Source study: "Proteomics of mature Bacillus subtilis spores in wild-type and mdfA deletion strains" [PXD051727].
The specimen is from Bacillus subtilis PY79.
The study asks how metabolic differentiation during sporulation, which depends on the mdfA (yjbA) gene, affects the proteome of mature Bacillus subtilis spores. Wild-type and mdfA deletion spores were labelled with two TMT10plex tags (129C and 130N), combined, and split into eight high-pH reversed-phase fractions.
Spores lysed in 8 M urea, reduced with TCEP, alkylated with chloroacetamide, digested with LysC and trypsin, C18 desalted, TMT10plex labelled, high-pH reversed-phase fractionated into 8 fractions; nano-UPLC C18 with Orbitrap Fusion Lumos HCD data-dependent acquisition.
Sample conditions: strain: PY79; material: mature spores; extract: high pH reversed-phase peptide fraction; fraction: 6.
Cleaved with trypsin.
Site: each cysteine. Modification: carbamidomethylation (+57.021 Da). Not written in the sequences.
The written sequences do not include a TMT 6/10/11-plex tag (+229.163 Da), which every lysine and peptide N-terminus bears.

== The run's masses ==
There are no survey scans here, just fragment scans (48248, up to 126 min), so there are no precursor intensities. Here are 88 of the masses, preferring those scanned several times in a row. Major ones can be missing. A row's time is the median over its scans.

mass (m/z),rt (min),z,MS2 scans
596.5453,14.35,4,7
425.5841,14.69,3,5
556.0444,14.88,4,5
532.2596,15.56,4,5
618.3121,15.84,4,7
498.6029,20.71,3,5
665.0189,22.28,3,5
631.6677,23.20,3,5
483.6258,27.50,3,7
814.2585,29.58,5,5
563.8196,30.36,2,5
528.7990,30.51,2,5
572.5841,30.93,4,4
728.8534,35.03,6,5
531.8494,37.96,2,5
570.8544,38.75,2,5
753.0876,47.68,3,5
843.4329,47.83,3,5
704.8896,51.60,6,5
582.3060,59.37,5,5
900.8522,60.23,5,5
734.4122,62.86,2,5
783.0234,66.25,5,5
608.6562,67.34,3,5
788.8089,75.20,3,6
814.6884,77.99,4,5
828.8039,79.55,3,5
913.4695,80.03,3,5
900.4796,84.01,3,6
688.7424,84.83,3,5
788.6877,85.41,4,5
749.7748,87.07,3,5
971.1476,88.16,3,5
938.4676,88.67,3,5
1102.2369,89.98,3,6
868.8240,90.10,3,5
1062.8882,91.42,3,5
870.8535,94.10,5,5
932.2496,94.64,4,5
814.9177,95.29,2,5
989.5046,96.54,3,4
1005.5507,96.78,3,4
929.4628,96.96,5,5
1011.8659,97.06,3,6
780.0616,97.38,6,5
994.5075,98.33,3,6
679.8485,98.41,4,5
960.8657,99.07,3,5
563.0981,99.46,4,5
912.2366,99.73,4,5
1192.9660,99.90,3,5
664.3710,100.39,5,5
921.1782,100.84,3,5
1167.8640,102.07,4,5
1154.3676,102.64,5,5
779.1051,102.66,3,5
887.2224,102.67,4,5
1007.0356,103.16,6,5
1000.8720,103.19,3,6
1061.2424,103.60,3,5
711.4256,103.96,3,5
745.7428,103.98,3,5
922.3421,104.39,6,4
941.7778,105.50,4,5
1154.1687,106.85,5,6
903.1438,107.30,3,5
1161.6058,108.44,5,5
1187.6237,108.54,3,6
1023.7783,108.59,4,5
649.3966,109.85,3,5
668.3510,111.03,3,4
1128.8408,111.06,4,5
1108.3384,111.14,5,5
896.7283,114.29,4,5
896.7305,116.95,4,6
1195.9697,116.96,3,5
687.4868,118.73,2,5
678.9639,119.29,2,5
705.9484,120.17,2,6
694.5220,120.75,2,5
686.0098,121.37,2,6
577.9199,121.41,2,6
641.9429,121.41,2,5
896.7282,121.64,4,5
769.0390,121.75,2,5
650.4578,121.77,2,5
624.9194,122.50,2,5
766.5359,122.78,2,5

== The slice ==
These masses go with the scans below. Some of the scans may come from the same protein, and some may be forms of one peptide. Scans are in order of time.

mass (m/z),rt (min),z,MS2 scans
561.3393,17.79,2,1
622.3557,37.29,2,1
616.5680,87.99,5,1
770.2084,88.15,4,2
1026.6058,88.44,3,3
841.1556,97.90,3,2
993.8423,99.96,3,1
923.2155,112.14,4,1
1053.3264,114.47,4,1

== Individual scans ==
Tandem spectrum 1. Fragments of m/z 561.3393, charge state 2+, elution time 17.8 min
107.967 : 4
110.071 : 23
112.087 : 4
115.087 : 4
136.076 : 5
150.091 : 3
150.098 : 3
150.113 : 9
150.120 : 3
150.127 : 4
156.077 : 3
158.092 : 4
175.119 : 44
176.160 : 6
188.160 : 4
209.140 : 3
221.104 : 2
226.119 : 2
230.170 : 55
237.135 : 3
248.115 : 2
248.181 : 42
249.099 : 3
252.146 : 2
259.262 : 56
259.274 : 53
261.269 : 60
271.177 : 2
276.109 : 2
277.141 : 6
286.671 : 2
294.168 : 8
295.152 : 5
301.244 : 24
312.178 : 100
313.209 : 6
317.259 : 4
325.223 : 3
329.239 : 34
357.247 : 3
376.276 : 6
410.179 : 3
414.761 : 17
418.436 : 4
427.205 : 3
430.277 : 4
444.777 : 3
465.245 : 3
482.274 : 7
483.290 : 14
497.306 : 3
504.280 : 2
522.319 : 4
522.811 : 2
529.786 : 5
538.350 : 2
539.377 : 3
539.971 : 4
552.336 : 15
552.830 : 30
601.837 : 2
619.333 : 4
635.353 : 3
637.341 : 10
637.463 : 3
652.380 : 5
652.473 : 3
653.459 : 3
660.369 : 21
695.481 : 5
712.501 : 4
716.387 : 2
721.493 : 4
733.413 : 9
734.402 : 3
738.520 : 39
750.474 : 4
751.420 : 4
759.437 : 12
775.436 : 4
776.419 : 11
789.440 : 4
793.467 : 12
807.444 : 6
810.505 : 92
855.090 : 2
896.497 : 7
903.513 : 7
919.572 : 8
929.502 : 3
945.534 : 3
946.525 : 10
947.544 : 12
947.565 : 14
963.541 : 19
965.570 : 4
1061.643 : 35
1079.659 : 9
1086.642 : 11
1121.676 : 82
Peptide: VPLRDHR
Estimated probability: 95%
From: NAD-dependent malic enzyme 3 (malS, O34389)
Fragment annotation: 110.071 is imm(H); 112.087 is imm(R-17); 158.092 is y(1)-17; 175.119 is y(1); 230.170 is cleaved tag; 294.168 is y(2)-18; 295.152 is y(2)-17; 301.244 is a(1); 312.178 is y(2); 329.239 is b(1); 410.179 is y(3)-17; 427.205 is y(3); 482.274 is int PLRD; 539.377 is b(3); 552.336 is parent-18^2+; 552.830 is parent-17^2+; 619.333 is int PLRDH; 695.481 is b(4); 775.436 is y(6)-18; 776.419 is y(6)-17; 810.505 is b(5); 919.572 is a(6); 947.565 is b(6); 1121.676 is parent

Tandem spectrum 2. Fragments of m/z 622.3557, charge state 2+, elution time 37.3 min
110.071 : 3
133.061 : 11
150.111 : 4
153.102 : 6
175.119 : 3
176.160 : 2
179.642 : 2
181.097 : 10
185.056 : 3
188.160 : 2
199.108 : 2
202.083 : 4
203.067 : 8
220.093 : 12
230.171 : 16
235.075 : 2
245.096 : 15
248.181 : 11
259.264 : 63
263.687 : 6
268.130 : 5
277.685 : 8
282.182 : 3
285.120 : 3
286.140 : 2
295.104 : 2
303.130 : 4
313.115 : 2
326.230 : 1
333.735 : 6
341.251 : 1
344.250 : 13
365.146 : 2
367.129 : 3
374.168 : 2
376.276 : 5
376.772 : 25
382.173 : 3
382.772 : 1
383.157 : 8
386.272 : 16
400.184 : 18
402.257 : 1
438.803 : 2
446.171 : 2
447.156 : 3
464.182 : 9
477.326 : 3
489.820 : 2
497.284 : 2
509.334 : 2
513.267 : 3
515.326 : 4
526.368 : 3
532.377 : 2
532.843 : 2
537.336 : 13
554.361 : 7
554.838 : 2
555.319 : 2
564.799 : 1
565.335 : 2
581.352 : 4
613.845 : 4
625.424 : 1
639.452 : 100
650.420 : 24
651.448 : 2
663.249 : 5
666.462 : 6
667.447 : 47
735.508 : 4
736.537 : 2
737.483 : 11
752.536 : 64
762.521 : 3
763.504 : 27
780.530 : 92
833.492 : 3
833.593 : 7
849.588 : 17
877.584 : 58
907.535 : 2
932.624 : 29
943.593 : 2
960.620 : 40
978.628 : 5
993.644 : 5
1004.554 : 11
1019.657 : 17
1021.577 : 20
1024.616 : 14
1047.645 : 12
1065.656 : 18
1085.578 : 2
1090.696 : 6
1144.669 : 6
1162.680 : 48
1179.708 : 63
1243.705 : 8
Peptide: RPAILPM[Oxidation]SN
Estimated probability: 99%
From: NAD-dependent malic enzyme 3 (malS, O34389)
Fragment annotation: 133.061 is y(1); 202.083 is y(2)-18; 203.067 is y(2)-17; 220.093 is y(2); 230.171 is cleaved tag; 282.182 is int PAI; 303.130 is y(3)-64; 367.129 is y(3); 386.272 is b(1); 400.184 is y(4)-64; 446.171 is y(4)-18; 447.156 is y(4)-17; 464.182 is y(4); 513.267 is y(5)-64; 526.368 is a(3); 537.336 is b(3)-17; 554.361 is b(3); 613.845 is parent-17^2+; 639.452 is a(4); 650.420 is b(4)-17; 667.447 is b(4); 752.536 is a(5); 762.521 is b(5)-18; 763.504 is b(5)-17; 780.530 is b(5); 849.588 is a(6); 877.584 is b(6); 960.620 is b(7)-64; 1024.616 is b(7); 1243.705 is parent

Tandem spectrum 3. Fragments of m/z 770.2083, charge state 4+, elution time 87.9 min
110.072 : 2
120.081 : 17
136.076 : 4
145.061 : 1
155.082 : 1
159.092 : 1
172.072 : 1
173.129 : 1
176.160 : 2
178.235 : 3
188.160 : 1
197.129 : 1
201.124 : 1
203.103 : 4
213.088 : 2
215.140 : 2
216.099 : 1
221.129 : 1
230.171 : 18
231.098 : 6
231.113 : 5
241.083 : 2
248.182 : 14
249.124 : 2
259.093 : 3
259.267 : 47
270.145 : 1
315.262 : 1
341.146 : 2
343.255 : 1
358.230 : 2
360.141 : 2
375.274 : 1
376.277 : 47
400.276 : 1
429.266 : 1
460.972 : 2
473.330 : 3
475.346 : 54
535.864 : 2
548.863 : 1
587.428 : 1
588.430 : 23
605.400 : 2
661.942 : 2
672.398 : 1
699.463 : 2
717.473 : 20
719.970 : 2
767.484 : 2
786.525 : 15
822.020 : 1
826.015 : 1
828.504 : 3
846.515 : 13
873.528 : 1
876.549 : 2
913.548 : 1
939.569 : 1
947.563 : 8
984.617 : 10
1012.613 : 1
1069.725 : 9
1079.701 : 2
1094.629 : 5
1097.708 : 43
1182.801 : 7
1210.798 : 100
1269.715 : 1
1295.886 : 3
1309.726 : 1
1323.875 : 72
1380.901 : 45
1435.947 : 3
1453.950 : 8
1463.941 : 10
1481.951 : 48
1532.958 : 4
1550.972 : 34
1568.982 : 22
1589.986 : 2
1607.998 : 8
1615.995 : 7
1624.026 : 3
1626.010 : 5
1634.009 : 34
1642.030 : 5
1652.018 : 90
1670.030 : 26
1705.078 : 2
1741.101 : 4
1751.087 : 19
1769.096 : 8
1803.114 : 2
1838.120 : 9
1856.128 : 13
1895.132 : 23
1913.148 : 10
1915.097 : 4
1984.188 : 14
Peptide: QAKPTILIGTSTVSGAFTEEIVK
Estimated probability: 99%
From: NAD-dependent malic enzyme 3 (malS, O34389)
Fragment annotation: 120.081 is imm(F); 145.061 is int SG; 173.129 is int TV-28; 197.129 is int TI-18; 201.124 is int TV; 203.103 is int TE-28; 213.088 is int TE-18; 215.140 is int TI; 216.099 is int SGA; 221.129 is int FT-28; 230.171 is cleaved tag; 231.098 is int TE; 231.113 is int FT-18; 241.083 is int EE-18; 249.124 is int FT; 259.093 is int EE; 358.230 is b(1); 360.141 is int TEE; 376.277 is y(1); 429.266 is b(2); 475.346 is y(2); 588.430 is y(3); 699.463 is y(4)-18; 717.473 is y(4); 786.525 is b(3); 828.504 is y(5)-18; 846.515 is y(5); 947.563 is y(6); 1079.701 is b(6)-18; 1094.629 is y(7); 1097.708 is b(6); 1182.801 is a(7); 1210.798 is b(7); 1295.886 is a(8); 1309.726 is y(10); 1323.875 is b(8); 1380.901 is b(9); 1453.950 is a(10); 1463.941 is b(10)-18; 1481.951 is b(10); 1550.972 is b(11)-18; 1568.982 is b(11); 1642.030 is a(12); 1652.018 is b(12)-18; 1670.030 is b(12); 1741.101 is a(13); 1751.087 is b(13)-18; 1769.096 is b(13); 1838.120 is b(14)-18; 1856.128 is b(14); 1895.132 is b(15)-18; 1913.148 is b(15); 1984.188 is b(16)

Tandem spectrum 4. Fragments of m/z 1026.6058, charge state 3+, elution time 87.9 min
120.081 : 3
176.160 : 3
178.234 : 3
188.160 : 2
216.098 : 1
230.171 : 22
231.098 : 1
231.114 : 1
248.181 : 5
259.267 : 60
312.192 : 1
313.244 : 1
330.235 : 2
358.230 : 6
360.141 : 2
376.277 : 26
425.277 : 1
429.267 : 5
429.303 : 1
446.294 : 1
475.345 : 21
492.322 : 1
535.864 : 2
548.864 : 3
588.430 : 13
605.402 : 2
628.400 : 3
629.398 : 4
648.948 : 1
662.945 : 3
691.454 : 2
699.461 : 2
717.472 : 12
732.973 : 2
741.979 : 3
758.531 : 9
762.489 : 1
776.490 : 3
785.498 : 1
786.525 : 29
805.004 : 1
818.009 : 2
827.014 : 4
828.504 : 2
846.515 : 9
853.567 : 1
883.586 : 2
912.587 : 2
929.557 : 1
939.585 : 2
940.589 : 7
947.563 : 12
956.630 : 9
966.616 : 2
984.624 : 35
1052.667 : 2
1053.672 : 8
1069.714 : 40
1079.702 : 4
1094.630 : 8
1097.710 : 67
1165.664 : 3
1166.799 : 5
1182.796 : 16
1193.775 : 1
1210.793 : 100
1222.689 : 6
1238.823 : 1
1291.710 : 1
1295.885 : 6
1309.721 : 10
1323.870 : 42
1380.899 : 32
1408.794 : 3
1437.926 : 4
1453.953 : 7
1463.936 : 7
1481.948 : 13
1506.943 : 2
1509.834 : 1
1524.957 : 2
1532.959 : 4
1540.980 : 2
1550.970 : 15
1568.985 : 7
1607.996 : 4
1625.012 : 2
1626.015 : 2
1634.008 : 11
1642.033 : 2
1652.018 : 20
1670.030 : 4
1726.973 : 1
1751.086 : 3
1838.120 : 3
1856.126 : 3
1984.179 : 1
The same neutral mass as scan 3, in a different charge state and at about the same time. Shared peaks include that scan's y(1), y(2), y(3), y(4), y(5), y(6), y(7) and y(10).
Peptide: QAKPTILIGTSTVSGAFTEEIVK
Estimated probability: 99%
From: NAD-dependent malic enzyme 3 (malS, O34389)
Fragment annotation: 120.081 is imm(F); 216.098 is int SGA; 230.171 is cleaved tag; 231.098 is int TE; 312.192 is int PTI; 330.235 is a(1); 358.230 is b(1); 360.141 is int TEE; 376.277 is y(1); 425.277 is int PTIL; 429.267 is b(2); 429.303 is int AK; 475.345 is y(2); 588.430 is y(3); 699.461 is y(4)-18; 717.472 is y(4); 758.531 is a(3); 786.525 is b(3); 828.504 is y(5)-18; 846.515 is y(5); 883.586 is b(4); 929.557 is y(6)-18; 947.563 is y(6); 956.630 is a(5); 966.616 is b(5)-18; 984.624 is b(5); 1069.714 is a(6); 1079.702 is b(6)-18; 1094.630 is y(7); 1097.710 is b(6); 1165.664 is y(8); 1182.796 is a(7); 1193.775 is b(7)-17; 1210.793 is b(7); 1222.689 is y(9); 1291.710 is y(10)-18; 1295.885 is a(8); 1309.721 is y(10); 1323.870 is b(8); 1380.899 is b(9); 1408.794 is y(11); 1453.953 is a(10); 1463.936 is b(10)-18; 1481.948 is b(10); 1509.834 is y(12); 1540.980 is a(11); 1550.970 is b(11)-18; 1568.985 is b(11); 1642.033 is a(12); 1652.018 is b(12)-18; 1670.030 is b(12); 1751.086 is b(13)-18; 1838.120 is b(14)-18; 1856.126 is b(14); 1984.179 is b(16)

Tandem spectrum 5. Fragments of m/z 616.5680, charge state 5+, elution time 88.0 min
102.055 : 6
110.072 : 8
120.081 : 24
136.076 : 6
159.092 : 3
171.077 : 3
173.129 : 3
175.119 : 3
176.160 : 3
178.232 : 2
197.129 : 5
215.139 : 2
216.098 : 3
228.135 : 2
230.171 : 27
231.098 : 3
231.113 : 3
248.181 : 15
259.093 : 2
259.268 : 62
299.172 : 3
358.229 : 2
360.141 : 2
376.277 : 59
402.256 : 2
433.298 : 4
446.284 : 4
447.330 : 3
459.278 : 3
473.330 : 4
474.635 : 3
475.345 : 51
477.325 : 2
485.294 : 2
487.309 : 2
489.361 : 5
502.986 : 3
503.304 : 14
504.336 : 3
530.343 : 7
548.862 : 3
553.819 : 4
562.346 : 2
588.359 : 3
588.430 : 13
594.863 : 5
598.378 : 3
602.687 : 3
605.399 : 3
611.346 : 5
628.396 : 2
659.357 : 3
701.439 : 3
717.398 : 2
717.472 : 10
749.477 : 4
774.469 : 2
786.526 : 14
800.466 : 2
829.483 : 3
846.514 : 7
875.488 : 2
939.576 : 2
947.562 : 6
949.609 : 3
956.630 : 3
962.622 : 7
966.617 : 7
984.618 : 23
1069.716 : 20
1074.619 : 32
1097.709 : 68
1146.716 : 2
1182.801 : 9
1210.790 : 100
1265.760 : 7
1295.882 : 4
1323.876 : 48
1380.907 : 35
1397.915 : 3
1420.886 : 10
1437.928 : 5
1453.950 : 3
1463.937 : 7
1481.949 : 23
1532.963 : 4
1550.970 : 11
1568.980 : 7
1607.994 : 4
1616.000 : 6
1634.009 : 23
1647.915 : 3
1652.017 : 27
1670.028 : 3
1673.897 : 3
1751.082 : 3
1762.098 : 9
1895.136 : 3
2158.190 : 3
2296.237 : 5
Peptide: QAKPTILIGTSTVSGAFTEEIVK selected as M+1
Estimated probability: 99%
From: NAD-dependent malic enzyme 3 (malS, O34389)
Fragment annotation: 102.055 is imm(E); 120.081 is imm(F); 197.129 is int TI-18; 215.139 is int TI; 216.098 is int SGA; 230.171 is cleaved tag; 231.098 is int TE; 259.093 is int EE; 358.229 is b(1); 360.141 is int TEE; 376.277 is y(1); 475.345 is y(2); 588.430 is y(3); 717.472 is y(4); 786.526 is b(3); 829.483 is y(5)-17; 846.514 is y(5); 947.562 is y(6); 956.630 is a(5); 966.617 is b(5)-18; 984.618 is b(5); 1069.716 is a(6); 1097.709 is b(6); 1182.801 is a(7); 1210.790 is b(7); 1295.882 is a(8); 1323.876 is b(8); 1380.907 is b(9); 1453.950 is a(10); 1463.937 is b(10)-18; 1481.949 is b(10); 1550.970 is b(11)-18; 1568.980 is b(11); 1652.017 is b(12)-18; 1670.028 is b(12); 1751.082 is b(13)-18; 1895.136 is b(15)-18

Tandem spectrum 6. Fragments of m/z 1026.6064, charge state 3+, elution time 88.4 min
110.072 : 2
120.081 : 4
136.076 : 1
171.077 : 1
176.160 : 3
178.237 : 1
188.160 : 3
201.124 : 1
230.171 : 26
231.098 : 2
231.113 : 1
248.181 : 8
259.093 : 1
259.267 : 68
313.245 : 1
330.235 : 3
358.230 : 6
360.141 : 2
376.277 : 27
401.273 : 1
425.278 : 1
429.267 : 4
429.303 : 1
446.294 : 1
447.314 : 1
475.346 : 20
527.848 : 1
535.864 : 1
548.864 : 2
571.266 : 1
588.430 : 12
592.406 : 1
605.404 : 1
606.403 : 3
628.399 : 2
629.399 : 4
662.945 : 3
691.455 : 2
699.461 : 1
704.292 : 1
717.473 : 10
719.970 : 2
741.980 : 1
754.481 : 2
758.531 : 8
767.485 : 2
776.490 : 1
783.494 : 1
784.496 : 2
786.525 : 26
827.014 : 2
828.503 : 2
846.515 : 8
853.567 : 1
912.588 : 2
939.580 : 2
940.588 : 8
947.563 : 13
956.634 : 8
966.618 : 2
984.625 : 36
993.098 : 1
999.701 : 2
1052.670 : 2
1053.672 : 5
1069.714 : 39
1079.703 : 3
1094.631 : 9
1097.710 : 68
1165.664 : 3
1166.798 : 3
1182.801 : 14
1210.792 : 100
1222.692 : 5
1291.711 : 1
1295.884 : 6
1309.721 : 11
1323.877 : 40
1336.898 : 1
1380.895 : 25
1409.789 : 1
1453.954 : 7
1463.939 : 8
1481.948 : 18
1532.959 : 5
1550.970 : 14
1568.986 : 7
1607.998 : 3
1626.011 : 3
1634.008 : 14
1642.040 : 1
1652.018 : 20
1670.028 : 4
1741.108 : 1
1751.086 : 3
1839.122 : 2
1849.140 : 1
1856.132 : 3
Same precursor as scan 4. Shared peaks include scan 4's y(3), y(4), y(5), y(6), y(7), y(8), y(9) and y(10).
Peptide: QAKPTILIGTSTVSGAFTEEIVK
Estimated probability: 99%
From: NAD-dependent malic enzyme 3 (malS, O34389)
Fragment annotation: 120.081 is imm(F); 201.124 is int TV; 230.171 is cleaved tag; 231.098 is int TE; 259.093 is int EE; 330.235 is a(1); 358.230 is b(1); 360.141 is int TEE; 376.277 is y(1); 401.273 is a(2); 425.278 is int PTIL; 429.267 is b(2); 429.303 is int AK; 475.346 is y(2); 588.430 is y(3); 699.461 is y(4)-18; 717.473 is y(4); 758.531 is a(3); 786.525 is b(3); 828.503 is y(5)-18; 846.515 is y(5); 947.563 is y(6); 956.634 is a(5); 966.618 is b(5)-18; 984.625 is b(5); 1069.714 is a(6); 1079.703 is b(6)-18; 1094.631 is y(7); 1097.710 is b(6); 1165.664 is y(8); 1182.801 is a(7); 1210.792 is b(7); 1222.692 is y(9); 1291.711 is y(10)-18; 1295.884 is a(8); 1309.721 is y(10); 1323.877 is b(8); 1380.895 is b(9); 1453.954 is a(10); 1463.939 is b(10)-18; 1481.948 is b(10); 1550.970 is b(11)-18; 1568.986 is b(11); 1642.040 is a(12); 1652.018 is b(12)-18; 1670.028 is b(12); 1751.086 is b(13)-18; 1856.132 is b(14)

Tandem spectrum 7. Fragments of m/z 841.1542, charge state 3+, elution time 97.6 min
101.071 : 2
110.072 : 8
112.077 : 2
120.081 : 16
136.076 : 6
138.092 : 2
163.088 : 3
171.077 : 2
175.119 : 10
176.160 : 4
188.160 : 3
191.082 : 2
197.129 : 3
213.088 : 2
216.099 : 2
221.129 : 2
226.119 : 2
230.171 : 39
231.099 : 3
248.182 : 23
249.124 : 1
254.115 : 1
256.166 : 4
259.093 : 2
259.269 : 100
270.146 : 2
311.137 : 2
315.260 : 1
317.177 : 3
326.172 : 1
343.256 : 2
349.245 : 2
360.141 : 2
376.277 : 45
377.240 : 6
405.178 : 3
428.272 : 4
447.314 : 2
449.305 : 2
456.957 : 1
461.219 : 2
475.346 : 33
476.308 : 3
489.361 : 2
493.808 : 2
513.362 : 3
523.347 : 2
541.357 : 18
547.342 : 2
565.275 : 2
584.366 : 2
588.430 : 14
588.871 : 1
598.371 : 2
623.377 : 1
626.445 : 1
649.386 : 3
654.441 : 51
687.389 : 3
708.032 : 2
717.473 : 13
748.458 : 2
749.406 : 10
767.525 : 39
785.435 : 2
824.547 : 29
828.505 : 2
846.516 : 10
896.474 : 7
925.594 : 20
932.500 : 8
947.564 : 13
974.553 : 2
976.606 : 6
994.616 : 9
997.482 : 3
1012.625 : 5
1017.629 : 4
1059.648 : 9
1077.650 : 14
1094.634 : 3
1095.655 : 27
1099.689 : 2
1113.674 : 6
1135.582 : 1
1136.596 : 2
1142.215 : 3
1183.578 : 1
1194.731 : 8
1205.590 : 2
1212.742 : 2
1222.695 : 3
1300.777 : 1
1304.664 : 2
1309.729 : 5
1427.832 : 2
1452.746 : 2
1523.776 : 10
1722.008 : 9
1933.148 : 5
Against scan 4, the neutral mass is about 556.35 Da lighter. The peaks in common include scan 4's y(2), y(3), y(4), y(5), y(6), y(7), y(9) and y(10). Moved by the same mass: that scan's b(5) to 428.272 (b(2) here), b(6) to 541.357 (b(3) here), b(7) to 654.441 (b(4) here), b(8) to 767.525 (b(5) here), b(9) to 824.547 (b(6) here).
Peptide: PTILIGTSTVSGAFTEEIVK
Estimated probability: 99%
From: NAD-dependent malic enzyme 3 (malS, O34389)
Fragment annotation: 120.081 is imm(F); 213.088 is int TE-18; 216.099 is int SGA; 221.129 is int FT-28; 230.171 is cleaved tag; 231.099 is int TE; 249.124 is int FT; 259.093 is int EE; 360.141 is int TEE; 376.277 is y(1); 428.272 is b(2); 475.346 is y(2); 513.362 is a(3); 523.347 is b(3)-18; 541.357 is b(3); 588.430 is y(3); 626.445 is a(4); 654.441 is b(4); 717.473 is y(4); 767.525 is b(5); 824.547 is b(6); 828.505 is y(5)-18; 846.516 is y(5); 925.594 is b(7); 947.564 is y(6); 994.616 is b(8)-18; 1012.625 is b(8); 1094.634 is y(7); 1095.655 is b(9)-18; 1113.674 is b(9); 1194.731 is b(10)-18; 1212.742 is b(10); 1222.695 is y(9); 1309.729 is y(10); 1427.832 is b(13)

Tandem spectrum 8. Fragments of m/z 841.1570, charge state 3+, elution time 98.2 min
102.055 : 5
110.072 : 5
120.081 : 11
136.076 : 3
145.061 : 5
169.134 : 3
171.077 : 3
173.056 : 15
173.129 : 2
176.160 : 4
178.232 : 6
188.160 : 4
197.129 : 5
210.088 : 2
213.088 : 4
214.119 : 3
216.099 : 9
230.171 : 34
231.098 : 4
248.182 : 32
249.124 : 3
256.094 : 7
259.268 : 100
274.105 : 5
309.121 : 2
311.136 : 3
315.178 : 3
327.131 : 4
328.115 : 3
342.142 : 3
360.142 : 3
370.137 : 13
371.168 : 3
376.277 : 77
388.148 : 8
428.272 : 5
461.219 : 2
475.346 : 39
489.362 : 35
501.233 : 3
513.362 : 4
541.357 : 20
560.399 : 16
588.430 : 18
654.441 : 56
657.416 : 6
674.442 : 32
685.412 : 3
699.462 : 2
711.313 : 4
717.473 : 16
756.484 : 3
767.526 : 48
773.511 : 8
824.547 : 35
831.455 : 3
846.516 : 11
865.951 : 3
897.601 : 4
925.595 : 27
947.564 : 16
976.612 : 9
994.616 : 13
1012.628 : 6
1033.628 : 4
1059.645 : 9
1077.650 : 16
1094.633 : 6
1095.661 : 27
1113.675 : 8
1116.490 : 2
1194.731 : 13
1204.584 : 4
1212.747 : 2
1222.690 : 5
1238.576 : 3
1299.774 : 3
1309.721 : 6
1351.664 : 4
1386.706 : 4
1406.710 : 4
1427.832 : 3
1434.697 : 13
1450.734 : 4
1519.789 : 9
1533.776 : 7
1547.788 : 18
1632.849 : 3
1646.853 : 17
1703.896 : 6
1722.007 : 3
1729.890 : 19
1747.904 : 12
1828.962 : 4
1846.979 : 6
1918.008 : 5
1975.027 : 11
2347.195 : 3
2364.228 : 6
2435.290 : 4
Same precursor as scan 7. Shared peaks include scan 7's y(2), y(3), y(4), y(5), y(6), y(7), y(9) and y(10).
Peptide: PTILIGTSTVSGAFTEEIVK
Estimated probability: 99%
From: NAD-dependent malic enzyme 3 (malS, O34389)
Fragment annotation: 102.055 is imm(E); 120.081 is imm(F); 145.061 is int SG; 213.088 is int TE-18; 216.099 is int SGA; 230.171 is cleaved tag; 231.098 is int TE; 249.124 is int FT; 360.142 is int TEE; 376.277 is y(1); 428.272 is b(2); 475.346 is y(2); 513.362 is a(3); 541.357 is b(3); 588.430 is y(3); 654.441 is b(4); 699.462 is y(4)-18; 717.473 is y(4); 767.526 is b(5); 824.547 is b(6); 846.516 is y(5); 897.601 is a(7); 925.595 is b(7); 947.564 is y(6); 994.616 is b(8)-18; 1012.628 is b(8); 1094.633 is y(7); 1095.661 is b(9)-18; 1113.675 is b(9); 1194.731 is b(10)-18; 1212.747 is b(10); 1222.690 is y(9); 1299.774 is b(11); 1309.721 is y(10); 1427.832 is b(13)

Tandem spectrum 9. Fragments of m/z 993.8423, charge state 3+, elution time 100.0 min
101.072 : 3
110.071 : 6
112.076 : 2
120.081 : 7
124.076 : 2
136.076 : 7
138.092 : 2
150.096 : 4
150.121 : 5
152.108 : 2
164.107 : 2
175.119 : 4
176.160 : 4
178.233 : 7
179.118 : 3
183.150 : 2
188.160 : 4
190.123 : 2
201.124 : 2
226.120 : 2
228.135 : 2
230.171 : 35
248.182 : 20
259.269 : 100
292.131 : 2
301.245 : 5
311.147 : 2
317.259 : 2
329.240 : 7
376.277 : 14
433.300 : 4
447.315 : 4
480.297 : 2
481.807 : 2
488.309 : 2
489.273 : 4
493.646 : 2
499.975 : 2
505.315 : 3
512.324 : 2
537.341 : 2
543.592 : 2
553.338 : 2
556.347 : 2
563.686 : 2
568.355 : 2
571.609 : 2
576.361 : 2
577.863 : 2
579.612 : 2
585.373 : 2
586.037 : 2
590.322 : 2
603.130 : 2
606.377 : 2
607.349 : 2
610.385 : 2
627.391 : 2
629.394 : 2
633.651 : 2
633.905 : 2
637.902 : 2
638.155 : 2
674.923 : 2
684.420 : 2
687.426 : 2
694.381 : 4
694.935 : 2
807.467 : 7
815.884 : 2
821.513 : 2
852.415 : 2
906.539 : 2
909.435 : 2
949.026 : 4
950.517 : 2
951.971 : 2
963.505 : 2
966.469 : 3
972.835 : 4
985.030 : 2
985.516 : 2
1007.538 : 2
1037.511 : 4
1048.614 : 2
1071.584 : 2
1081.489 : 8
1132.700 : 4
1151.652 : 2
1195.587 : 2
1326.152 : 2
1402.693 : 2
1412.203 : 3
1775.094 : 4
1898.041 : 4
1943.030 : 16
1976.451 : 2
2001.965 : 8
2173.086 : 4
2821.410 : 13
Peptide: VCTFNDDIQGTGAVSLAAVLSCAK and an aluminium ion in place of three protons (+23.958 Da), position not fixed by the fragments
Estimated probability: 40%
From: NAD-dependent malic enzyme 3 (malS, O34389), if the peptide is right
Fragment annotation: 101.072 is imm(Q); 120.081 is imm(F); 230.171 is cleaved tag; 301.245 is a(1); 329.240 is b(1); 376.277 is y(1); 447.315 is y(2); 489.273 is b(2); 590.322 is b(3); 607.349 is y(3); 694.381 is y(4); 807.467 is y(5); 906.539 is y(6); 966.469 is b(6); 1007.538 is y(18)^2+; 1048.614 is y(8); 1195.587 is y(21)^2+; 1326.152 is y(23)^2+; 2173.086 is b(19)

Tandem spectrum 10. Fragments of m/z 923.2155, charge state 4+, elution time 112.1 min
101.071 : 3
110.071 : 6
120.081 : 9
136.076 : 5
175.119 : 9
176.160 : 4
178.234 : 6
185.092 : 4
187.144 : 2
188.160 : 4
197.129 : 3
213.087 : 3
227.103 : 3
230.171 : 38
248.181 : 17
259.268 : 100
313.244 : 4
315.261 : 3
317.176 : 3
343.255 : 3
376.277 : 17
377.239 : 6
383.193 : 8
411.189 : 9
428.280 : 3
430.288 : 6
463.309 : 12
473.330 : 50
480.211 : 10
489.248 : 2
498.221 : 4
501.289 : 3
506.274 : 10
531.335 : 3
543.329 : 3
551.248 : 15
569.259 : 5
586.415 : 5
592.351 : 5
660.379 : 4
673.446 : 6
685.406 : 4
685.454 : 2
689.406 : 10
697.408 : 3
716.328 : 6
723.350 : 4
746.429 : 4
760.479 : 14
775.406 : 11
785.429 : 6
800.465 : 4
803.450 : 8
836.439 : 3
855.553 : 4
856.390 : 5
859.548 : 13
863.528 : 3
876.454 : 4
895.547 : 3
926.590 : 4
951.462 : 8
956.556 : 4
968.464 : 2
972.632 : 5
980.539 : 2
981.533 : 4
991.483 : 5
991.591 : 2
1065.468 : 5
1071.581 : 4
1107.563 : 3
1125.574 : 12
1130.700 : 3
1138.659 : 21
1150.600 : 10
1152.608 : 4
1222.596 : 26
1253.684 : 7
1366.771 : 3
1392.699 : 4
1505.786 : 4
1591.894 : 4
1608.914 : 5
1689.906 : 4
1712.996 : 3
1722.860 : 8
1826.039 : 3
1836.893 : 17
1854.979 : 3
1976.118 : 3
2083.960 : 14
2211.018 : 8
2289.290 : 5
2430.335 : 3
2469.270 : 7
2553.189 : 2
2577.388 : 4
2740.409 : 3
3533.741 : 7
Peptide: FWCIDRN[Deamidated]GLLTDDMDQLLDFQKPYAR
Estimated probability: 98%
From: NAD-dependent malic enzyme 3 (malS, O34389)
Fragment annotation: 101.071 is imm(Q); 120.081 is imm(F); 136.076 is imm(Y); 175.119 is y(1); 230.171 is cleaved tag; 377.239 is b(1); 489.248 is y(4)-17; 506.274 is y(4); 723.350 is b(3); 836.439 is b(4); 863.528 is y(5); 951.462 is b(5); 991.591 is y(6); 1107.563 is b(6); 1138.659 is y(7); 1222.596 is b(7); 1253.684 is y(8); 1366.771 is y(9); 1392.699 is b(9); 1505.786 is b(10); 1722.860 is b(24)^2+; 1836.893 is b(13); 2211.018 is b(16)

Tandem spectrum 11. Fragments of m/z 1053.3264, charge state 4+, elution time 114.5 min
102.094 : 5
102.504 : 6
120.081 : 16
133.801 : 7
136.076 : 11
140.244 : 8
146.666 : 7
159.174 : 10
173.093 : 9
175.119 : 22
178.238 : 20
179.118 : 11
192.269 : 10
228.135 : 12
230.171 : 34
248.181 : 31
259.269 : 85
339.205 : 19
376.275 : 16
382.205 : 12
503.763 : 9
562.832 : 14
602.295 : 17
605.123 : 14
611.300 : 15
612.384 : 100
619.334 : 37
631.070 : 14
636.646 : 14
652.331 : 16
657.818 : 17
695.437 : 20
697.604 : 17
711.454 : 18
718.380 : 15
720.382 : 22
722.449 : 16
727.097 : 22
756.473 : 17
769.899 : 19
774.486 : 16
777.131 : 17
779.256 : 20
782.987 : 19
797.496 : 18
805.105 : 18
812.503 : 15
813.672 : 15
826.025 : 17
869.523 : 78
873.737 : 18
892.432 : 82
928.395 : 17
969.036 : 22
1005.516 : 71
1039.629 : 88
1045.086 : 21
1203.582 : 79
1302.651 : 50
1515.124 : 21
Peptide: unassigned

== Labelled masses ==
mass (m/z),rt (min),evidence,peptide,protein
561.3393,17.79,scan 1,VPLRDHR,malS
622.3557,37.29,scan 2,RPAILPM[Oxidation]SN,malS
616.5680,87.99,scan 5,QAKPTILIGTSTVSGAFTEEIVK selected as M+1,malS
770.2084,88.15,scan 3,QAKPTILIGTSTVSGAFTEEIVK,malS
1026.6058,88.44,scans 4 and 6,QAKPTILIGTSTVSGAFTEEIVK,malS
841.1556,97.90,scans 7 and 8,PTILIGTSTVSGAFTEEIVK,malS
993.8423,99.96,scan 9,VCTFNDDIQGTGAVSLAAVLSCAK + an aluminium ion in place of three protons (+23.958 Da) (site open) (only a guess),"malS, if the peptide is right"
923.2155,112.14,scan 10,FWCIDRN[Deamidated]GLLTDDMDQLLDFQKPYAR,malS
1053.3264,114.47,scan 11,not assigned,-

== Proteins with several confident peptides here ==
- Scans 1, 2, 3, 4, 5, 6, 7, 8 and 10: 5 peptides of NAD-dependent malic enzyme 3 (malS, O34389). These scans cover residues 294-300, 335-360, 385-407 and 415-423 of its 566 residues. Scan 9 may belong here too.